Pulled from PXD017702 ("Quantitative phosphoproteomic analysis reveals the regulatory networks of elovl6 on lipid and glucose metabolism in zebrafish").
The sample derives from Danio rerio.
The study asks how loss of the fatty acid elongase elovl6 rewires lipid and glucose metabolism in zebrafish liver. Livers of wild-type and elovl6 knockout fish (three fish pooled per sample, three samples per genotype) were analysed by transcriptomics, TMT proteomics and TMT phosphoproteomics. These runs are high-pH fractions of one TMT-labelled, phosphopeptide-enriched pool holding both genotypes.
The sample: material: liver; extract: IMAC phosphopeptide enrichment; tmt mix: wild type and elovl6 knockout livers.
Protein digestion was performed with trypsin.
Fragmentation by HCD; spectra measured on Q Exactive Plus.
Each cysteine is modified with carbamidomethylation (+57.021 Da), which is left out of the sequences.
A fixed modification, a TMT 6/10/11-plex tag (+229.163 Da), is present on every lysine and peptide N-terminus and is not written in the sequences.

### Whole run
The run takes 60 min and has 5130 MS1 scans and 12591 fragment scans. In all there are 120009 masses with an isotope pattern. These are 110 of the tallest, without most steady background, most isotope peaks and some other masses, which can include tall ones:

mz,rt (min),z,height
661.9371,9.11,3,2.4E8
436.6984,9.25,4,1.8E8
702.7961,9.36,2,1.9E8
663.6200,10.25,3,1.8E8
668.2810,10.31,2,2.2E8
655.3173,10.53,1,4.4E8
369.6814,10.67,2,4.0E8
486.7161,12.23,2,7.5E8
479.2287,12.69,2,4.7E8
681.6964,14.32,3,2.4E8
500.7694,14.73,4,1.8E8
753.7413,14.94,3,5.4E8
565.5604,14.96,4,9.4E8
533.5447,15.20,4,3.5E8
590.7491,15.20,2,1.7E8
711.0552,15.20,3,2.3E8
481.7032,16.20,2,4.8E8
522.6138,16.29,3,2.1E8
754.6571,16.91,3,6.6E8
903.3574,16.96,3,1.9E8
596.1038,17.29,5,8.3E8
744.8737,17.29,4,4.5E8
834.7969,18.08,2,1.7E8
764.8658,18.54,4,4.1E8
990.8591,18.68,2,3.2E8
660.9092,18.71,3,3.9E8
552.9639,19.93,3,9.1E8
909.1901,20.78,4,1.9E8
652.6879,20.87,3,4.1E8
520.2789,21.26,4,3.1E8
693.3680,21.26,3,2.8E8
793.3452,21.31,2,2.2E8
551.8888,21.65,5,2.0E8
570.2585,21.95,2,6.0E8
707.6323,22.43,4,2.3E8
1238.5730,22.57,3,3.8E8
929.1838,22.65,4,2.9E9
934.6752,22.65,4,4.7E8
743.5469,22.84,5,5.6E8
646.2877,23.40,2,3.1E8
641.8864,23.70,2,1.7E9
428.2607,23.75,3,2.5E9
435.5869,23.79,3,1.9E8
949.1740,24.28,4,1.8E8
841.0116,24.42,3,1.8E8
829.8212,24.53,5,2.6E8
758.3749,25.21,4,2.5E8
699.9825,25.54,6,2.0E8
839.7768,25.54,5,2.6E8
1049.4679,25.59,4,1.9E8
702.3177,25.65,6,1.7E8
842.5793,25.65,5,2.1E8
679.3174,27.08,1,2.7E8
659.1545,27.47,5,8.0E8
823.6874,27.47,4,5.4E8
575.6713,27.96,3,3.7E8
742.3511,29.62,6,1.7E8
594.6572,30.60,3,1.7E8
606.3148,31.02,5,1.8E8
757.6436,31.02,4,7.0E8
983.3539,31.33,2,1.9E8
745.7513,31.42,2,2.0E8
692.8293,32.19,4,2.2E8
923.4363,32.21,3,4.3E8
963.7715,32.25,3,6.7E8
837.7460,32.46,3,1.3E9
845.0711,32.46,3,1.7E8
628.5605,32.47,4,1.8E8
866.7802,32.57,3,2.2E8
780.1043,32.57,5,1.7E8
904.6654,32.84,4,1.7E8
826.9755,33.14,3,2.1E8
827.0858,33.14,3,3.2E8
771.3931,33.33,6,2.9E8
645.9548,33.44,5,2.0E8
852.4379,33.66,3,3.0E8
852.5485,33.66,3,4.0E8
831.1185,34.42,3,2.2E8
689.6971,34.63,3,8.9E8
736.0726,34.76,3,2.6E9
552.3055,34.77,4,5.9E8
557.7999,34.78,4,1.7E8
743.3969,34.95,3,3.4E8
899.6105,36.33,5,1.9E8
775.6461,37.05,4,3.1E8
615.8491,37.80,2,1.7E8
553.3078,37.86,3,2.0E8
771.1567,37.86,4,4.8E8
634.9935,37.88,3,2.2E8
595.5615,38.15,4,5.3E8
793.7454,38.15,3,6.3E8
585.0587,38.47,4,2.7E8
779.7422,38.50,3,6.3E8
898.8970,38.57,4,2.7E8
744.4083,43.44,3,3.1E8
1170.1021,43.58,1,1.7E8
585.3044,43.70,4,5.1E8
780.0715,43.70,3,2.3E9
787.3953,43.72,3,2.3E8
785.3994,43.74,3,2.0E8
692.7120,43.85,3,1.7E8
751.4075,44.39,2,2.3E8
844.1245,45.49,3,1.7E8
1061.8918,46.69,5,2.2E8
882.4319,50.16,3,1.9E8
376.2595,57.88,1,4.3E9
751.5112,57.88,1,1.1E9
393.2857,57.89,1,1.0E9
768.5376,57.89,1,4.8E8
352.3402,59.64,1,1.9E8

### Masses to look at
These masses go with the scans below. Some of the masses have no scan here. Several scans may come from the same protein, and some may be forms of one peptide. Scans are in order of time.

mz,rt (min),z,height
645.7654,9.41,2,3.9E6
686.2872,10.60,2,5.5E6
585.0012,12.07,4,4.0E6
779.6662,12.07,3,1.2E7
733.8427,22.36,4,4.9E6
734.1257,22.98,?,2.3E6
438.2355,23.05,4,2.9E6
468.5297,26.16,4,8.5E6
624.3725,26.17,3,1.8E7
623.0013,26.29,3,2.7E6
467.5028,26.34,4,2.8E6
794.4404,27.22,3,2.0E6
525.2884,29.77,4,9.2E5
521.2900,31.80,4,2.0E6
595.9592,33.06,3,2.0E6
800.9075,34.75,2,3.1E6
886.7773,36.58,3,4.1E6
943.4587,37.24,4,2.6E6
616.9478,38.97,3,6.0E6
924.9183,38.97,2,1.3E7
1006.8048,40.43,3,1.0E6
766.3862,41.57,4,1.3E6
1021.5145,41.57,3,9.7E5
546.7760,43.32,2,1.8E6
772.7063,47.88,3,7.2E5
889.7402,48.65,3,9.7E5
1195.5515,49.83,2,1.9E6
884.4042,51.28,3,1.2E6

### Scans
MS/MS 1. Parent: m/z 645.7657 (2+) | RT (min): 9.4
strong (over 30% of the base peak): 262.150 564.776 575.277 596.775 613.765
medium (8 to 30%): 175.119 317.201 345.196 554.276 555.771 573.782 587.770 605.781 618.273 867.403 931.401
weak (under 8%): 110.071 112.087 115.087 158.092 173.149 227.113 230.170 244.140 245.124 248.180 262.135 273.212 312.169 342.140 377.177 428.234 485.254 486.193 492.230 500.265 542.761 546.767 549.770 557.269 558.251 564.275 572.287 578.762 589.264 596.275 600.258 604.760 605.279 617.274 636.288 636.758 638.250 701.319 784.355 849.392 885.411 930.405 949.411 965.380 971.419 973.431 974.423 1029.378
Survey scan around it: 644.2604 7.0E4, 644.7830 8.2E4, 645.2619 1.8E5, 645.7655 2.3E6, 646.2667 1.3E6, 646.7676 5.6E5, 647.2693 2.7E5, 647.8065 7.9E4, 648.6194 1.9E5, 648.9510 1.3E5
Matches:
  DM[Oxidation]GS[Phospho]PTDSR, probability 99%
Source protein: SLIT-ROBO Rho GTPase-activating protein 1 (srgap1a, A0A8M6Z228)
Peaks accounted for:
112.087: Imm-R-NH3
158.092: y1-NH3
175.119: y1
230.170: intact tag
244.140: y2-H2O
245.124: y2-NH3
262.150: y2
317.201: a1
345.196: b1
377.177: y3
428.234: b2-CH4SO
485.254: b3-CH4SO
492.230: b2
557.269: y5-H2O
558.251: y5-NH3
575.277: y5
596.775: precursor-H3PO4++
613.765: precursor-CH4SO++
618.273: b4-H3PO4
636.758: precursor-H2O++
701.319: y7-H3PO4
931.401: b7-H3PO4
965.380: b7-CH4SO
1029.378: b7

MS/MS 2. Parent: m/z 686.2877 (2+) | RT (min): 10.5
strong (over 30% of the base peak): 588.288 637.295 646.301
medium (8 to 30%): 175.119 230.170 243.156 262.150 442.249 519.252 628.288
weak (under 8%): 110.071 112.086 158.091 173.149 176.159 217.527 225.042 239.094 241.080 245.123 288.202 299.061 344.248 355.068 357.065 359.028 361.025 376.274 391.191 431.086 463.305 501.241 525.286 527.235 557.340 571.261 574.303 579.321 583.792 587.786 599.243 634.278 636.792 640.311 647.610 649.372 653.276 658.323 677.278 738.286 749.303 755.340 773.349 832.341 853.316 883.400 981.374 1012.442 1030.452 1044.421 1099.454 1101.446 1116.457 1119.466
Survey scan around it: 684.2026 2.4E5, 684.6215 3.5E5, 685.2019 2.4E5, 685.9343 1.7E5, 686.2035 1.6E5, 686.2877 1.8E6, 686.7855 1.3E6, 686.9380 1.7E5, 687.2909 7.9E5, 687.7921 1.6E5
Matches:
  PDT[Phospho]DDQESR, probability 99%
Source protein: SAP30-binding protein (sap30bp, F1QJR8)
Peaks accounted for:
112.086: Imm-R-NH3
158.091: y1-NH3
175.119: y1
230.170: intact tag
245.123: y2-NH3
262.150: y2
391.191: y3
442.249: b2
501.241: y4-H2O
519.252: y4
525.286: b3-H3PO4
634.278: y5
637.295: precursor-H3PO4++
640.311: b4-H3PO4
677.278: precursor-H2O++
738.286: b4
749.303: y6
755.340: b5-H3PO4
832.341: y7-H3PO4
853.316: b5
883.400: b6-H3PO4
981.374: b6
1012.442: b7-H3PO4

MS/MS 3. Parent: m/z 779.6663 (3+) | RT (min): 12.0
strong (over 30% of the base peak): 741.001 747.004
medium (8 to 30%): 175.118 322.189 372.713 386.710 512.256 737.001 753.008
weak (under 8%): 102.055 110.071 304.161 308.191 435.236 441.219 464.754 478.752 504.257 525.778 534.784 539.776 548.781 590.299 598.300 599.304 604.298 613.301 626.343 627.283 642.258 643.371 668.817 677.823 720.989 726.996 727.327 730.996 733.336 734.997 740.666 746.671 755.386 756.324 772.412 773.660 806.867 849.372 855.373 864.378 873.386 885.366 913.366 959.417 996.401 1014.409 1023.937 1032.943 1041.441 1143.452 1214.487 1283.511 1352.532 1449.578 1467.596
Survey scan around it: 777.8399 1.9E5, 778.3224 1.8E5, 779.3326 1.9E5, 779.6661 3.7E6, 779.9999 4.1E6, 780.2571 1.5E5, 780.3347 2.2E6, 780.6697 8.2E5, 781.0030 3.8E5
Matches:
  RQEEPSS[Phospho]AEEEEDAHER, probability 99%
Source protein: Protein furry homolog-like isoform X1 (fryl, A0AC58I3F5)
Peaks accounted for:
102.055: Imm-E
110.071: Imm-H
175.118: y1
304.161: y2
322.189: b3++
386.710: b4++
435.236: b5++
441.219: y3
478.752: b6++
512.256: y4
548.781: b8-H3PO4++
613.301: b9-H3PO4++
626.343: b3-NH3
627.283: y5
642.258: y11-H3PO4++
643.371: b3
677.823: b10-H3PO4++
747.004: precursor-H3PO4+++
755.386: b4-NH3
756.324: y6
772.412: b4
773.660: precursor-H2O+++
806.867: b12-H3PO4++
864.378: b13-H3PO4++
885.366: y7
913.366: b13++
996.401: y8-H2O
1014.409: y8
1032.943: b16-H3PO4++
1143.452: y9
1214.487: y10
1283.511: y11-H3PO4
1467.596: y13-H3PO4

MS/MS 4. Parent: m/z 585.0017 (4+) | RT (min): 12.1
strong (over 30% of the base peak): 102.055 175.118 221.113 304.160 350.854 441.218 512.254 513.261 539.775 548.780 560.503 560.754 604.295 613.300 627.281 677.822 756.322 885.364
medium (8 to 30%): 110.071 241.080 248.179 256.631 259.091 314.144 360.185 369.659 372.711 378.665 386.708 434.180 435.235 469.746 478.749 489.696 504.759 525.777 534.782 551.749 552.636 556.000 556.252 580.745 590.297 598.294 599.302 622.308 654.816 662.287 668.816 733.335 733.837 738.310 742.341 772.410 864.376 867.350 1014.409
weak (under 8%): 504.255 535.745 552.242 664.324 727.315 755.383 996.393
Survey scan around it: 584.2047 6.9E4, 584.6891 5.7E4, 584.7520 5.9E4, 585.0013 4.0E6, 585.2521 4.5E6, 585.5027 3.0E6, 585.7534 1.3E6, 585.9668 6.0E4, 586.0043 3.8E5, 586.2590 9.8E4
The same neutral mass as scan 3, in a different charge state and at about the same time. Shared peaks include scan 3's y1, y2, y3, y4, y5, y6, y7 and y8.
Matches:
  RQEEPSS[Phospho]AEEEEDAHER, probability 75%
  RQEEPS[Phospho]SAEEEEDAHER, probability 25%
Same sequence; the site is what is uncertain.
Source protein: Protein furry homolog-like isoform X1 (fryl, A0AC58I3F5)
Peaks accounted for, assuming the first:
102.055: Imm-E
110.071: Imm-H
175.118: y1
221.113: y3++
241.080: internal-EE-H2O
256.631: y4++
259.091: internal-EE
304.160: y2
314.144: y5++
369.659: y6-H2O++
378.665: y6++
386.708: b4++
434.180: y7-H2O++
435.235: b5++
441.218: y3
469.746: b6-H2O++
478.749: b6++
512.254: y4
513.261: b7-H3PO4++
548.780: b8-H3PO4++
560.503: precursor-H3PO4++++
560.754: precursor-H3PO4++++ isotope
580.745: precursor-NH3++++
613.300: b9-H3PO4++
627.281: y5
662.287: b9++
677.822: b10-H3PO4++
738.310: y6-H2O
742.341: b11-H3PO4++
755.383: b4-NH3
756.322: y6
772.410: b4
864.376: b13-H3PO4++
867.350: y7-H2O
885.364: y7
996.393: y8-H2O
1014.409: y8

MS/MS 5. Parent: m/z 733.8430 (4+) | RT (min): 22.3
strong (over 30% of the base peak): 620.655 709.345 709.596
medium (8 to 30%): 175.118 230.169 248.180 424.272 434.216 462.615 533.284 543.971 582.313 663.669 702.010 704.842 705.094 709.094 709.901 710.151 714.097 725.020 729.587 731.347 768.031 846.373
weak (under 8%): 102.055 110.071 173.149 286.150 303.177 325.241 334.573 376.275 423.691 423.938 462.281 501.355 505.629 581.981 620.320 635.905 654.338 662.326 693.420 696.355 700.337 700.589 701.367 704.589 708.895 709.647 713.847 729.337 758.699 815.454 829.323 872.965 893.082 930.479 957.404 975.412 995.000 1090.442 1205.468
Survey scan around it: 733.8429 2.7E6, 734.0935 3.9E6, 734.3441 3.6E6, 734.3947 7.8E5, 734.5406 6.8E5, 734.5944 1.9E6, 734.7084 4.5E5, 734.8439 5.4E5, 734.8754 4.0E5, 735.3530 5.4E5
Matches:
  KGKPGDDEDDDEDS[Phospho]EVMQR, probability 99%
Source protein: ATP-binding cassette sub-family F member 1 (abcf1, A0A8M9PN87)
Peaks accounted for:
102.055: Imm-E
175.118: y1
230.169: intact tag
286.150: y2-NH3
303.177: y2
334.573: b3+++
423.691: y7-H3PO4++
424.272: b6+++
434.216: y3
462.615: b7+++
501.355: b3++
505.629: b8+++
533.284: y4
543.971: b9+++
582.313: b10+++
620.655: b11+++
635.905: b6++
662.326: y5
663.669: b12+++
693.420: b7++
702.010: b13+++
709.345: precursor-H3PO4++++
709.596: precursor-H3PO4++++ isotope
729.337: precursor-H2O++++
729.587: precursor-NH3++++
731.347: y6-H3PO4
815.454: b9++
829.323: y6
846.373: y7-H3PO4
872.965: b10++
930.479: b11++
975.412: y8-H3PO4
995.000: b12++
1090.442: y9-H3PO4
1205.468: y10-H3PO4

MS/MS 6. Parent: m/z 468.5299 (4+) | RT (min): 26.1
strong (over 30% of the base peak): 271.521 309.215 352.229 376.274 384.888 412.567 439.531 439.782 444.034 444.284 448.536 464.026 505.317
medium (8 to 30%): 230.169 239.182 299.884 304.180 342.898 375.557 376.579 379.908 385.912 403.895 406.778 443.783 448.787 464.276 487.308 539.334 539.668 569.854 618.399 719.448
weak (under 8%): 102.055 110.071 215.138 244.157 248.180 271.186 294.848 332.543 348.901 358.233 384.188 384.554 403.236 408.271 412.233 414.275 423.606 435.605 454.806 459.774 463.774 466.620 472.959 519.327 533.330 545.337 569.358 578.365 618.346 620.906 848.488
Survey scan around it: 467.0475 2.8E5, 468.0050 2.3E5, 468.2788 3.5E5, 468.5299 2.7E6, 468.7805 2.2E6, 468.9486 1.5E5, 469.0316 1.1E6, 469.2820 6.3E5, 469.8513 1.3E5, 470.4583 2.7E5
Matches:
  RKS[Phospho]LETLEK, probability 99%
Source protein: Double-strand-break repair protein rad21 homolog A (rad21a, Q6TEL1)
Peaks accounted for:
102.055: Imm-E
230.169: intact tag
244.157: y2-H2O++
304.180: b3+++
376.274: y1
384.888: b5+++
406.778: b3-H3PO4++
444.034: precursor-H3PO4++++
444.284: precursor-H3PO4++++ isotope
464.026: precursor-H2O++++
464.276: precursor-NH3++++
487.308: y2-H2O
505.317: y2
578.365: b6-H3PO4++
618.346: b6-H2O++
618.399: y3
719.448: y4
848.488: y5

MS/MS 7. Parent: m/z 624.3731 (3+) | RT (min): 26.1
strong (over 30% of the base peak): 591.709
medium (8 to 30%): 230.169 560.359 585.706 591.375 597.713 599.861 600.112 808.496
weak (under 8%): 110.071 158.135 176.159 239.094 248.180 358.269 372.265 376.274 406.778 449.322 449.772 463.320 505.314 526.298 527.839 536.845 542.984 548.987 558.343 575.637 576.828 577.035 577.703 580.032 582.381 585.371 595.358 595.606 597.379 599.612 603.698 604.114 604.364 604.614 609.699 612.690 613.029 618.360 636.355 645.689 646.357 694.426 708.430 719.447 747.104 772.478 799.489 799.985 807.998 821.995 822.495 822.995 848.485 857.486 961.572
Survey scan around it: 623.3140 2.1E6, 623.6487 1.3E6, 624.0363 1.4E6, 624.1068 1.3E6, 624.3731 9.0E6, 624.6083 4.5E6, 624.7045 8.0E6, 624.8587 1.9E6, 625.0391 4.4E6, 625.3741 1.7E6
Same neutral mass as scan 6, at another charge and at about the same time. The peaks in common include that scan's y1, y2, y4 and y5.
Matches:
  RKS[Phospho]LETLEK, probability 99%
Source protein: Double-strand-break repair protein rad21 homolog A (rad21a, Q6TEL1)
Peaks accounted for:
230.169: intact tag
372.265: b2++
376.274: y1
406.778: b3-H3PO4++
463.320: b4-H3PO4++
505.314: y2
527.839: b5-H3PO4++
576.828: b5++
591.709: precursor-H3PO4+++
618.360: precursor-H2O+++
694.426: y8-H3PO4++
719.447: y4
848.485: y5
961.572: y6

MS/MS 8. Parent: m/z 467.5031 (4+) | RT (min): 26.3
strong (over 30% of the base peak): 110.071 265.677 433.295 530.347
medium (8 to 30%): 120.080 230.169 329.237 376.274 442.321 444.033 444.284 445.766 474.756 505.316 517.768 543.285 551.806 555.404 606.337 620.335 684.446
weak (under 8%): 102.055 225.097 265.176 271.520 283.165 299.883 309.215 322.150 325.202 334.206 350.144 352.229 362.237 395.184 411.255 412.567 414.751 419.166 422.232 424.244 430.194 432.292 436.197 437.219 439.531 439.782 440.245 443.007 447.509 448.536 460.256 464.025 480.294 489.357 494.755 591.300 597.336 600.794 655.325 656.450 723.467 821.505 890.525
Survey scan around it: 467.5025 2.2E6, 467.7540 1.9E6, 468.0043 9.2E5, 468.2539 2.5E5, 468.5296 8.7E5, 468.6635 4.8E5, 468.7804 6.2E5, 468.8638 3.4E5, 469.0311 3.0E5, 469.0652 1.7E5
Matches:
  VLLEHS[Phospho]PDHPGK, probability 99%
Source protein: Transcriptional regulator Kaiso isoform X1 (zbtb33, A0ACD6B5A9)
Peaks accounted for:
102.055: Imm-E
110.071: Imm-H
230.169: intact tag
265.677: y3++
329.237: b1
334.206: y4++
350.144: internal-PDH
376.274: y1
395.184: y8+++
411.255: b5++
433.295: y2
440.245: y6++
442.321: b2
443.007: precursor-H3PO4++++
445.766: b6-H3PO4++
474.756: y7-H3PO4++
494.755: b6++
530.347: y3
543.285: b7++
551.806: b8-H3PO4++
555.404: b3
600.794: b8++
620.335: b9-H3PO4++
656.450: a4
684.446: b4
821.505: b5
890.525: b6-H3PO4

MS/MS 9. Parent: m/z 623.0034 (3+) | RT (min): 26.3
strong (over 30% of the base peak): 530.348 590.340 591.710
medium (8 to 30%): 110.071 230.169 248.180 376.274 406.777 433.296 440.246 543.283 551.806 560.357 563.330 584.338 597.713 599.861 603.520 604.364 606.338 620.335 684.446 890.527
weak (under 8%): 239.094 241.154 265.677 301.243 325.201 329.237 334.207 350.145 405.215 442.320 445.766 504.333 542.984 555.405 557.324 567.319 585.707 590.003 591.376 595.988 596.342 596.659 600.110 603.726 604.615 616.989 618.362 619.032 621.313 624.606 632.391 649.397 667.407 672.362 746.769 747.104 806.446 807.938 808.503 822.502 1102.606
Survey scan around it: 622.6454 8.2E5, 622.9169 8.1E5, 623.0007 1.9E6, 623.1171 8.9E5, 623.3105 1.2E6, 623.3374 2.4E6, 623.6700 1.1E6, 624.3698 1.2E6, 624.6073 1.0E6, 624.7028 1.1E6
Same neutral mass as scan 8, in a different charge state and at about the same time. Recurring here: scan 8's b4, b7++, y1, y2, y3, y3++, y4++ and y6++.
Matches:
  VLLEHS[Phospho]PDHPGK, probability 99%
Source protein: Transcriptional regulator Kaiso isoform X1 (zbtb33, A0ACD6B5A9)
Peaks accounted for:
110.071: Imm-H
230.169: intact tag
265.677: y3++
301.243: a1
329.237: b1
334.207: y4++
350.145: internal-PDH
376.274: y1
433.296: y2
440.246: y6++
442.320: b2
445.766: b6-H3PO4++
530.348: y3
543.283: b7++
551.806: b8-H3PO4++
555.405: b3
590.340: precursor-H3PO4+++
616.989: precursor-H2O+++
620.335: b9-H3PO4++
649.397: y4-H2O
667.407: y4
684.446: b4
890.527: b6-H3PO4
1102.606: b8-H3PO4

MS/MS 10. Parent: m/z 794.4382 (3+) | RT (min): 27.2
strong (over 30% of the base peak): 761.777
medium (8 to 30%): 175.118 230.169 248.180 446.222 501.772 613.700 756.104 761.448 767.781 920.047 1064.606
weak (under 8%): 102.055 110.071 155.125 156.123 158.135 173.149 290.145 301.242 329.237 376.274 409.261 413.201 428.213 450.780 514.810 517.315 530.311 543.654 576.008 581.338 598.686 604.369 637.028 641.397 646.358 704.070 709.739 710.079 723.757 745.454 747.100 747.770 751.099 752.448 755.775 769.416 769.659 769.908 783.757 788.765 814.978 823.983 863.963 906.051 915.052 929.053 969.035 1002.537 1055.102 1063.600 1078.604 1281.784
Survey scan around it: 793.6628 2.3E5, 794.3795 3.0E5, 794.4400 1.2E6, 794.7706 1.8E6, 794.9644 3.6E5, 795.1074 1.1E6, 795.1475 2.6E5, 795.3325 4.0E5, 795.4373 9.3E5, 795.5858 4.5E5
Matches:
  VSTPAGKLS[Phospho]PKEEDR, probability 85%
  none of these, probability 15%
Source protein: Protein phosphatase 1 regulatory subunit 12A (ppp1r12a, Q6DRG7)
Peaks accounted for:
102.055: Imm-E
175.118: y1
230.169: intact tag
290.145: y2
301.242: a1
329.237: b1
501.772: y6++
517.315: b3
641.397: b9-H3PO4++
761.777: precursor-H3PO4+++
788.765: precursor-NH3+++
1002.537: y6
1055.102: b14-H3PO4++
1281.784: b9-H3PO4

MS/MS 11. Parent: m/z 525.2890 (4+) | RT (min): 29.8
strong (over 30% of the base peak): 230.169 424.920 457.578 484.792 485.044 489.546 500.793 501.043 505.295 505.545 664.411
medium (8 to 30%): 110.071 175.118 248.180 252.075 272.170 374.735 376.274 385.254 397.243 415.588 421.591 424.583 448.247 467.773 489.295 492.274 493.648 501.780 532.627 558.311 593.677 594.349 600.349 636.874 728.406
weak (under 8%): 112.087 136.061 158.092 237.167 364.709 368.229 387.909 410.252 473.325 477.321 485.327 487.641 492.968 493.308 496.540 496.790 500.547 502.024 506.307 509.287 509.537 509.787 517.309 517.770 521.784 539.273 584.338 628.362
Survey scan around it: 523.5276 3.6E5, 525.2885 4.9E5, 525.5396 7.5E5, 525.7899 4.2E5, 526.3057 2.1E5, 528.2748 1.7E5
Matches:
  KSEMVRT[Phospho]PM[Oxidation]VPLR, probability 90%
  KS[Phospho]EMVRTPM[Oxidation]VPLR, probability 5%
Same sequence; the site is what is uncertain.
Source protein: Carnitine O-acetyltransferase (crata, Q642H6)
Peaks accounted for, assuming the first:
112.087: Imm-R-NH3
158.092: y1-NH3
175.118: y1
230.169: intact tag
364.709: y6++
368.229: y3-NH3
385.254: y3
397.243: b6+++
457.578: b7+++
467.773: b4++
500.793: precursor-H3PO4++++
501.043: precursor-H3PO4++++ isotope
509.287: precursor-CH4SO++++
509.537: precursor-CH4SO++++ isotope
509.787: precursor-CH4SO++++ 2nd isotope
517.309: b5++
636.874: b7-H3PO4++
664.411: y6-CH4SO
728.406: y6

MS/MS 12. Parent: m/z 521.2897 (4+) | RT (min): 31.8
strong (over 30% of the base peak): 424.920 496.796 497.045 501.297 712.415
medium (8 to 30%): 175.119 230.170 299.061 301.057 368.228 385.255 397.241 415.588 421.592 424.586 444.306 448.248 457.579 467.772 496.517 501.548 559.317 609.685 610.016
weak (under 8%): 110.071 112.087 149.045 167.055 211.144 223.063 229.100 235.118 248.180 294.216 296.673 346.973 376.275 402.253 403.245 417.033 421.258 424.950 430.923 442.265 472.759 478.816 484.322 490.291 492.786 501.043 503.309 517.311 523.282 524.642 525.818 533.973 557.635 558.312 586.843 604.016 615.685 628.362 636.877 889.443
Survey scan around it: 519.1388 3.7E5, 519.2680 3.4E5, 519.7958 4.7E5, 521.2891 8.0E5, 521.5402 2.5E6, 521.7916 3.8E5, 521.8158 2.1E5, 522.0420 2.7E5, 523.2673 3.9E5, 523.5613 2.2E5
Against scan 11, this peptide measures about 16.00 Da lighter. Recurring here: scan 11's b4++, b5++, b6+++, b7+++, y1 and y3. Shifted by that mass: that scan's y6 to 712.415.
Matches:
  KSEMVRT[Phospho]PMVPLR, probability 99%
Source protein: Carnitine O-acetyltransferase (crata, Q642H6)
Peaks accounted for:
112.087: Imm-R-NH3
175.119: y1
230.170: intact tag
294.216: b1++
368.228: y3-NH3
385.255: y3
397.241: b6+++
402.253: b3++
457.579: b7+++
467.772: b4++
484.322: y4
496.796: precursor-H3PO4++++
497.045: precursor-H3PO4++++ isotope
517.311: b5++
525.818: y9-H3PO4++
586.843: b6-NH3++
636.877: b7-H3PO4++
712.415: y6

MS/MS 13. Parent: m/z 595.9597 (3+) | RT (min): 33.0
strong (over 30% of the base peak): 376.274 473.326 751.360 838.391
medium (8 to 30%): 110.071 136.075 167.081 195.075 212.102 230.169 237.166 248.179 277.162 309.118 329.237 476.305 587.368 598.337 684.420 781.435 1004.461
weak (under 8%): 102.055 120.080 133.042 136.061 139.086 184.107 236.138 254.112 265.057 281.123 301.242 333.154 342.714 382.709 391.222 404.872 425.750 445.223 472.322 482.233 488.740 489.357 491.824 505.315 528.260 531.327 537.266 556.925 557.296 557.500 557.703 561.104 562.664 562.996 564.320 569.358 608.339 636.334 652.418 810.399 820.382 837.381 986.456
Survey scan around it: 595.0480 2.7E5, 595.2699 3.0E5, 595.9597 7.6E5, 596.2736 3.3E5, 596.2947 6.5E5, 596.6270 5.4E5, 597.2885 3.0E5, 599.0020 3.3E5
Matches:
  VFCDSPS[Phospho]PNPK, probability 99%
Source protein: Dual specificity mitogen-activated protein kinase kinase 6 (map2k6, Q9DGE0)
Peaks accounted for:
120.080: Imm-F
133.042: Imm-C(cam)
184.107: internal-PN-CO
212.102: internal-PN
230.169: intact tag
237.166: y2++
265.057: internal-PS[Phospho]
301.242: a1
329.237: b1
342.714: y4++
376.274: y1
425.750: y6-H3PO4++
473.326: y2
476.305: b2
569.358: y3-H2O
587.368: y3
608.339: a3
636.334: b3
684.420: y4
751.360: b4
810.399: a5
820.382: b5-H2O
838.391: b5
1004.461: b7-H3PO4

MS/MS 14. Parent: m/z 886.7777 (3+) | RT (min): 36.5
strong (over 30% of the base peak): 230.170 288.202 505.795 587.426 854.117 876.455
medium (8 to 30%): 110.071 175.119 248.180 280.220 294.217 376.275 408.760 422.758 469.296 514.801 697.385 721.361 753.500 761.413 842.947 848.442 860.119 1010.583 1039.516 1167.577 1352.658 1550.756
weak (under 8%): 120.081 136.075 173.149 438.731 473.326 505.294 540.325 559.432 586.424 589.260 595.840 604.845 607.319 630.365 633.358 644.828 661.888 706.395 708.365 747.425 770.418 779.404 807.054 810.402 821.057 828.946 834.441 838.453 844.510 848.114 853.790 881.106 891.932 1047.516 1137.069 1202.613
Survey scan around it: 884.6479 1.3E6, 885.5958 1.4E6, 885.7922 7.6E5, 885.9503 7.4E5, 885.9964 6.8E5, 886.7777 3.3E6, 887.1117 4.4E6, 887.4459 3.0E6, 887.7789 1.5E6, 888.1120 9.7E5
Matches:
  KPCPS[Phospho]PTGQQYPATFGDLR, probability 99%
Source protein: F-box/WD repeat-containing protein 7 (fbxw7, A0A8M9PIU0)
Peaks accounted for:
120.081: Imm-F
136.075: Imm-Y
175.119: y1
230.170: intact tag
288.202: y2
294.217: b1++
422.758: b3++
438.731: y8++
505.795: b5-H3PO4++
559.432: a1
587.426: b1
589.260: internal-PATFGD
604.845: b7-H3PO4++
607.319: y5
633.358: b8-H3PO4++
644.828: b7-H2O++
697.385: b9-H3PO4++
708.365: y6
761.413: b10-H3PO4++
779.404: y7
810.402: b10++
842.947: b11-H3PO4++
844.510: b3
854.117: precursor-H3PO4+++
876.455: y8
881.106: precursor-NH3+++
891.932: b11++
1010.583: b5-H3PO4
1039.516: y9
1137.069: b17-H3PO4++
1167.577: y10
1352.658: y12
1550.756: y14

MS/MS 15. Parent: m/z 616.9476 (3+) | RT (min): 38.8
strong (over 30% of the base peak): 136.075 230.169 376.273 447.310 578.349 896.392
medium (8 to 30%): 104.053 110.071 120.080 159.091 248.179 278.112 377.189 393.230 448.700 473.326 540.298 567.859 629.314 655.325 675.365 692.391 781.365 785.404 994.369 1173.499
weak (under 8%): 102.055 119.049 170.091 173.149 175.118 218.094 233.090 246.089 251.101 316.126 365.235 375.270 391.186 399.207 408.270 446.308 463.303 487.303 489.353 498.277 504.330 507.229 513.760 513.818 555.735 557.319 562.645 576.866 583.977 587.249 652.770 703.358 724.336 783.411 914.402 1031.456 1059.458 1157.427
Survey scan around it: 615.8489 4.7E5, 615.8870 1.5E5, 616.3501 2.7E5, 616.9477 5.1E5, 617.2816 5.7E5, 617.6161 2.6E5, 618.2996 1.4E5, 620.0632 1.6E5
Matches:
  YFDS[Phospho]GDYNMAK, probability 99%
Source protein: Alpha-endosulfine (ensab, A2BF67)
Peaks accounted for:
104.053: Imm-M
120.080: Imm-F
136.075: Imm-Y
218.094: internal-NM-CO
230.169: intact tag
246.089: internal-NM
278.112: internal-YN
365.235: a1
376.273: y1
393.230: b1
447.310: y2
540.298: b2
578.349: y3
655.325: b3
675.365: y4-NH3
692.391: y4
781.365: b5-H3PO4
896.392: b6-H3PO4
994.369: b6
1059.458: b7-H3PO4
1157.427: b7
1173.499: b8-H3PO4

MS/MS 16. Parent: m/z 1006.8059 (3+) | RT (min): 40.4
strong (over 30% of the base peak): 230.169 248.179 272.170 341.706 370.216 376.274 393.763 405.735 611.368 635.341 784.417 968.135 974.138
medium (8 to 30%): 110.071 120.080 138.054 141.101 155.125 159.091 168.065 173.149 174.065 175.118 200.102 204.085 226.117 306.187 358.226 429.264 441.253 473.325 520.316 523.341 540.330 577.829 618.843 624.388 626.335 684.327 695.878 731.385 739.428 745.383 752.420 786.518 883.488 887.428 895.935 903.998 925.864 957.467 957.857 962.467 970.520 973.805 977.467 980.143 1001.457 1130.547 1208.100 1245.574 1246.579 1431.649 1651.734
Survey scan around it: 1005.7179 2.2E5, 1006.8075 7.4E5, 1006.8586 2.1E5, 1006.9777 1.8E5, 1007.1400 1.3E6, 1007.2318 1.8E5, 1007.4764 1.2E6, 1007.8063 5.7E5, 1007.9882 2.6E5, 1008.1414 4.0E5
Matches:
  QAKPSS[Phospho]DDGYWDCSVCTFK, probability 55%
  QAKPS[Phospho]SDDGYWDCSVCTFK, probability 40%
Same sequence; the site is what is uncertain.
Source protein: YY1-associated factor 2 (yaf2, Q5SP48)
Peaks accounted for, assuming the first:
120.080: Imm-F
159.091: Imm-W
230.169: intact tag
358.226: b1
376.274: y1
393.763: b3++
429.264: b2
520.316: b6-H3PO4++
523.341: y2
577.829: b7-H3PO4++
624.388: y3
635.341: b8-H3PO4++
684.327: b8++
745.383: b10-H3PO4++
784.417: y4
786.518: b3
883.488: y5
895.935: b12-H3PO4++
970.520: y6
974.138: precursor-H3PO4+++
1130.547: y7
1245.574: y8
1246.579: y17-H3PO4++
1431.649: y9
1651.734: y11

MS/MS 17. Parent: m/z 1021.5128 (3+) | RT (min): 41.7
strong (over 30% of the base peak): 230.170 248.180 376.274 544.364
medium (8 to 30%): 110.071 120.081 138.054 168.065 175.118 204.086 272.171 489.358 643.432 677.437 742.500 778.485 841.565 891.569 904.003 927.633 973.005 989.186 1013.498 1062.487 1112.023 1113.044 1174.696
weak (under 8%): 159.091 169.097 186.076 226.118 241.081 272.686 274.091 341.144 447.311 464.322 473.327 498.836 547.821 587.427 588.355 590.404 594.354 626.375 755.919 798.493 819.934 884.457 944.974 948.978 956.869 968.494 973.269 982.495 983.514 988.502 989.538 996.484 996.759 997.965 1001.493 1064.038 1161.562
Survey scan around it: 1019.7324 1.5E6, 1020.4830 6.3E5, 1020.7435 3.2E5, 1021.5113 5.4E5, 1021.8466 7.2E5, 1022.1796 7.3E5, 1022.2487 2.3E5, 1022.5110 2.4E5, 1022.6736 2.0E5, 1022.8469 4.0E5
Matches:
  KLS[Phospho]VQAS[Phospho]DEEEEEEVVVPAK, probability 90%
Source protein: ATP-binding cassette sub-family F member 1 (abcf1, A0A8M9PN87)
Peaks accounted for:
230.170: intact tag
272.686: y3++
376.274: y1
447.311: y2
498.836: b5-H3PO4++
544.364: y3
547.821: b5++
587.427: b1
643.432: y4
742.500: y5
841.565: y6
997.965: b13-H3PO4++
1062.487: b14-H3PO4++
1112.023: b15-H3PO4++
1161.562: b16-H3PO4++

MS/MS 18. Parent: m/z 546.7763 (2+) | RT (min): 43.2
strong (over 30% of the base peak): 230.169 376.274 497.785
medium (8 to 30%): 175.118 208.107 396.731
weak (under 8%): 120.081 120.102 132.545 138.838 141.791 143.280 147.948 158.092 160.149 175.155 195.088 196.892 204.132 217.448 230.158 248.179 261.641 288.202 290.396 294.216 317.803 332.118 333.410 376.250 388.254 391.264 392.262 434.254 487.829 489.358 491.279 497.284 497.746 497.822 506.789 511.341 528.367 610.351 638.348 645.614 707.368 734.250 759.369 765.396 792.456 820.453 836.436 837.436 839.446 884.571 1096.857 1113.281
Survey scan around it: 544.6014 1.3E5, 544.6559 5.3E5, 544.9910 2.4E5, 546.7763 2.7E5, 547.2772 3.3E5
Matches:
  GFGFS[Phospho]LR, probability 90%
  GFGFS[Phospho]IR, probability 5%
Leucine and isoleucine cannot be told apart here.
Source protein: Membrane-associated guanylate kinase, WW and PDZ domain-containing protein 1 (magi1b, A0A8M2B284)
Peaks accounted for, assuming the first:
120.081: Imm-F
158.092: y1-NH3
175.118: y1
230.169: intact tag
288.202: y2
434.254: b2
491.279: b3
497.785: precursor-H3PO4++
610.351: a4
638.348: b4
707.368: b5-H3PO4
820.453: b6-H3PO4

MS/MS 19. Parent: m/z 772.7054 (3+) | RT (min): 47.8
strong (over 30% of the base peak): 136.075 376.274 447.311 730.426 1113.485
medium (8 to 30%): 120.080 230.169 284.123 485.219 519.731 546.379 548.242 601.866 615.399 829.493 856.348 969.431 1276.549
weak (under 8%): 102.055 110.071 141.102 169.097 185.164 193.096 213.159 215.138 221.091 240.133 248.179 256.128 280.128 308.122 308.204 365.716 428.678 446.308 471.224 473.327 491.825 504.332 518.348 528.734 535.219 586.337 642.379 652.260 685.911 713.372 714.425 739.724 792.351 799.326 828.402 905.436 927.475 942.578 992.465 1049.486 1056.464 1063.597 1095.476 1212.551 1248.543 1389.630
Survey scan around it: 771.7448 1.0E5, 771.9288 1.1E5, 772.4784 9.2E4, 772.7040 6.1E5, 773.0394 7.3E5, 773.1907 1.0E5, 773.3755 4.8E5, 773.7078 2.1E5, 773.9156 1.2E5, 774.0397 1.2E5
Matches:
  M[Oxidation]CDFGISGYLVDS[Phospho]VAK, probability 99%
Source protein: Dual specificity mitogen-activated protein kinase kinase 6 (map2k6, Q9DGE0)
Peaks accounted for:
120.080: Imm-F
136.075: Imm-Y
185.164: internal-LV-CO
193.096: internal-GY-CO
213.159: internal-LV
221.091: internal-GY
230.169: intact tag
308.122: internal-SGY
308.204: y4-H3PO4++
365.716: y5-H3PO4++
376.274: y1
447.311: y2
546.379: y3
615.399: y4-H3PO4
652.260: b3
713.372: y4
730.426: y5-H3PO4
792.351: b5-CH4SO
799.326: b4
828.402: y5
829.493: y6-H3PO4
856.348: b5
905.436: b6-CH4SO
927.475: y6
942.578: y7-H3PO4
969.431: b6
992.465: b7-CH4SO
1049.486: b8-CH4SO
1056.464: b7
1095.476: b8-H2O
1113.485: b8
1212.551: b9-CH4SO
1276.549: b9
1389.630: b10

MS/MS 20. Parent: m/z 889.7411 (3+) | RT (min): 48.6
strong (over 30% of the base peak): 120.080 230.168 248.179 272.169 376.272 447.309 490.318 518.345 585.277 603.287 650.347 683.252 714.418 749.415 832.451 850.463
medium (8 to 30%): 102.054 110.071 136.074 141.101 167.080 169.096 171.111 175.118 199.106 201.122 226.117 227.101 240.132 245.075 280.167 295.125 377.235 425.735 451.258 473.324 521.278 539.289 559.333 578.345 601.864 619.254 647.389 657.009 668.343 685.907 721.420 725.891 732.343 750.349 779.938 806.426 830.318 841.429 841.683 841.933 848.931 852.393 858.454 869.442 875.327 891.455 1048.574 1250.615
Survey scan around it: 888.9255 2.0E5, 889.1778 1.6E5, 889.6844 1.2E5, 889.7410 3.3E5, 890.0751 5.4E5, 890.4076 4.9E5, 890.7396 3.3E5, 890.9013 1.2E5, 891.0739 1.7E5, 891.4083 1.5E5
Matches:
  FICVTPTNSGNTSDLFPM[Oxidation]S[Phospho]PR selected as M+1, probability 98%
Source protein: Signal transducer and activator of transcription (stat3, A0A8M2BAX1)
Peaks accounted for:
120.080: Imm-F
175.118: y1
230.168: intact tag
272.169: y2
377.235: b1
490.318: b2
585.277: y5-H3PO4
619.254: y5-CH4SO
650.347: b3
683.252: y5
721.420: a4
732.343: y6-H3PO4
749.415: b4
830.318: y6
832.451: b5-H2O
850.463: b5

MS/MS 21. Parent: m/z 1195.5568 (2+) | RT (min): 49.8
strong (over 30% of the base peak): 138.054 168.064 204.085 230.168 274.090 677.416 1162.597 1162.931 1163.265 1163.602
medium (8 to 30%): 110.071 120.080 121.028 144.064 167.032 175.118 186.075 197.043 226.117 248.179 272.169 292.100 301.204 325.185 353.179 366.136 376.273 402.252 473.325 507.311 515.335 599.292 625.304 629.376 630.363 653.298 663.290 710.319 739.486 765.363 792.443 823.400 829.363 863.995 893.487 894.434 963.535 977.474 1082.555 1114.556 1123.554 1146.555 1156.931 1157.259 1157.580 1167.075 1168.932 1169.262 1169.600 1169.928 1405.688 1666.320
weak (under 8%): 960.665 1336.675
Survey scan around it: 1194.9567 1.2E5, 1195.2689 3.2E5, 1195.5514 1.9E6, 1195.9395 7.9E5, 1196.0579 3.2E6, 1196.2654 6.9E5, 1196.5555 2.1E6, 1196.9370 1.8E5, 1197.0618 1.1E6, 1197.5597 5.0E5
Matches: no peptide assigned

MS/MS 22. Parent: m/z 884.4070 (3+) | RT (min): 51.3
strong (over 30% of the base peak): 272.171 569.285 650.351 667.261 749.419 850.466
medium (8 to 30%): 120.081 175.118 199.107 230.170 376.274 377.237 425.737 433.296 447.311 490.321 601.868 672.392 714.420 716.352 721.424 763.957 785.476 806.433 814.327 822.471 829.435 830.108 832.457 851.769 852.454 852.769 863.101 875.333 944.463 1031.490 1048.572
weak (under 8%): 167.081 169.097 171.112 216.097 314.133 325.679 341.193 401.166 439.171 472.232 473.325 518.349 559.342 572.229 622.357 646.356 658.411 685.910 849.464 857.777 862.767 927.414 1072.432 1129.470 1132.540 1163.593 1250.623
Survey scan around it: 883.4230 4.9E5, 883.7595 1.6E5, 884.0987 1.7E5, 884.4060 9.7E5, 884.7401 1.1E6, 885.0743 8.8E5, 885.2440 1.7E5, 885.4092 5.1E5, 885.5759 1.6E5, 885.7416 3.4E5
Matches:
  FICVTPTN[Deamidated]SGNTSDLFPMS[Phospho]PR, probability 85%
  none of these, probability 15%
Source protein: Signal transducer and activator of transcription (stat3, A0A8M2BAX1)
Peaks accounted for:
120.081: Imm-F
171.112: internal-TP-CO
175.118: y1
199.107: internal-TP
216.097: internal-NT
230.170: intact tag
272.171: y2
314.133: internal-PTN[Deamidated]
341.193: y3-H3PO4
377.237: b1
401.166: internal-PTN[Deamidated]S
439.171: y3
472.232: y4-H3PO4
490.321: b2
569.285: y5-H3PO4
572.229: internal-PTN[Deamidated]SGN
622.357: a3
650.351: b3
667.261: y5
716.352: y6-H3PO4
721.424: a4
749.419: b4
814.327: y6
822.471: a5
829.435: y7-H3PO4
832.457: b5-H2O
850.466: b5
927.414: y7
944.463: y8-H3PO4
1031.490: y9-H3PO4
1048.572: b7
1072.432: y19-H2O++
1129.470: y9
1132.540: y10-H3PO4
1163.593: b8
1250.623: b9

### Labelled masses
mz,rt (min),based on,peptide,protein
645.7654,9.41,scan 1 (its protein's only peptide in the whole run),DM[Oxidation]GS[Phospho]PTDSR,srgap1a (rests on one peptide)
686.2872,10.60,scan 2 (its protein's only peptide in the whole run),PDT[Phospho]DDQESR,sap30bp (rests on one peptide)
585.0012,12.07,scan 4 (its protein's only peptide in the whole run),RQEEPSS[Phospho]AEEEEDAHER (site uncertain),fryl (rests on one peptide)
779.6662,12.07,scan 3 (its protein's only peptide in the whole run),RQEEPSS[Phospho]AEEEEDAHER,fryl (rests on one peptide)
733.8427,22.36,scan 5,KGKPGDDEDDDEDS[Phospho]EVMQR,abcf1
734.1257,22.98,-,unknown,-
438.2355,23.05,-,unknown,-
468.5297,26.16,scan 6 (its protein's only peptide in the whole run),RKS[Phospho]LETLEK,rad21a (rests on one peptide)
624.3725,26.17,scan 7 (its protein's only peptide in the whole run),RKS[Phospho]LETLEK,rad21a (rests on one peptide)
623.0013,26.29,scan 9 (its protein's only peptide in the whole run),VLLEHS[Phospho]PDHPGK,zbtb33 (rests on one peptide)
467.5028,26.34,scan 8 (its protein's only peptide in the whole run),VLLEHS[Phospho]PDHPGK,zbtb33 (rests on one peptide)
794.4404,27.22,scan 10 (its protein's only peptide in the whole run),VSTPAGKLS[Phospho]PKEEDR,ppp1r12a (rests on one peptide)
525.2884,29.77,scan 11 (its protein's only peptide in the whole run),KSEMVRT[Phospho]PM[Oxidation]VPLR (site uncertain),crata (rests on one peptide)
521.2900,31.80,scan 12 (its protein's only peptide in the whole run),KSEMVRT[Phospho]PMVPLR,crata (rests on one peptide)
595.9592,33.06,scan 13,VFCDSPS[Phospho]PNPK,map2k6
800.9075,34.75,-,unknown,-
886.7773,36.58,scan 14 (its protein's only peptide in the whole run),KPCPS[Phospho]PTGQQYPATFGDLR,fbxw7 (rests on one peptide)
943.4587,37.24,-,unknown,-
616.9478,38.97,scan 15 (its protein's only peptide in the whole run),YFDS[Phospho]GDYNMAK,ensab (rests on one peptide)
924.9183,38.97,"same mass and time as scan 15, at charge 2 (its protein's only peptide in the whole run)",YFDS[Phospho]GDYNMAK,ensab (rests on one peptide)
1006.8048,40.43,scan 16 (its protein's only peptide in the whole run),QAKPSS[Phospho]DDGYWDCSVCTFK (site uncertain),yaf2 (rests on one peptide)
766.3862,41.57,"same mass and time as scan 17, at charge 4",KLS[Phospho]VQAS[Phospho]DEEEEEEVVVPAK,abcf1
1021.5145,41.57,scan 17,KLS[Phospho]VQAS[Phospho]DEEEEEEVVVPAK,abcf1
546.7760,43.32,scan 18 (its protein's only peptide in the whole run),GFGFS[Phospho]LR,magi1b (rests on one peptide)
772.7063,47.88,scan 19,M[Oxidation]CDFGISGYLVDS[Phospho]VAK,map2k6
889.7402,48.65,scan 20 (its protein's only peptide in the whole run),FICVTPTNSGNTSDLFPM[Oxidation]S[Phospho]PR selected as M+1,stat3 (rests on one peptide)
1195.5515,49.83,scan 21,unknown,-
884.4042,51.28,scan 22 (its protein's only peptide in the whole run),FICVTPTN[Deamidated]SGNTSDLFPMS[Phospho]PR,stat3 (rests on one peptide)

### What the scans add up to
- Scans 5 and 17: 2 peptides of ATP-binding cassette sub-family F member 1 (abcf1, A0A8M9PN87). These scans cover residues 70-88 and 91-110 of its 876 residues.
- Scans 13 and 19: 2 peptides of Dual specificity mitogen-activated protein kinase kinase 6 (map2k6, Q9DGE0). These scans cover residues 11-21 and 222-237 of its 361 residues.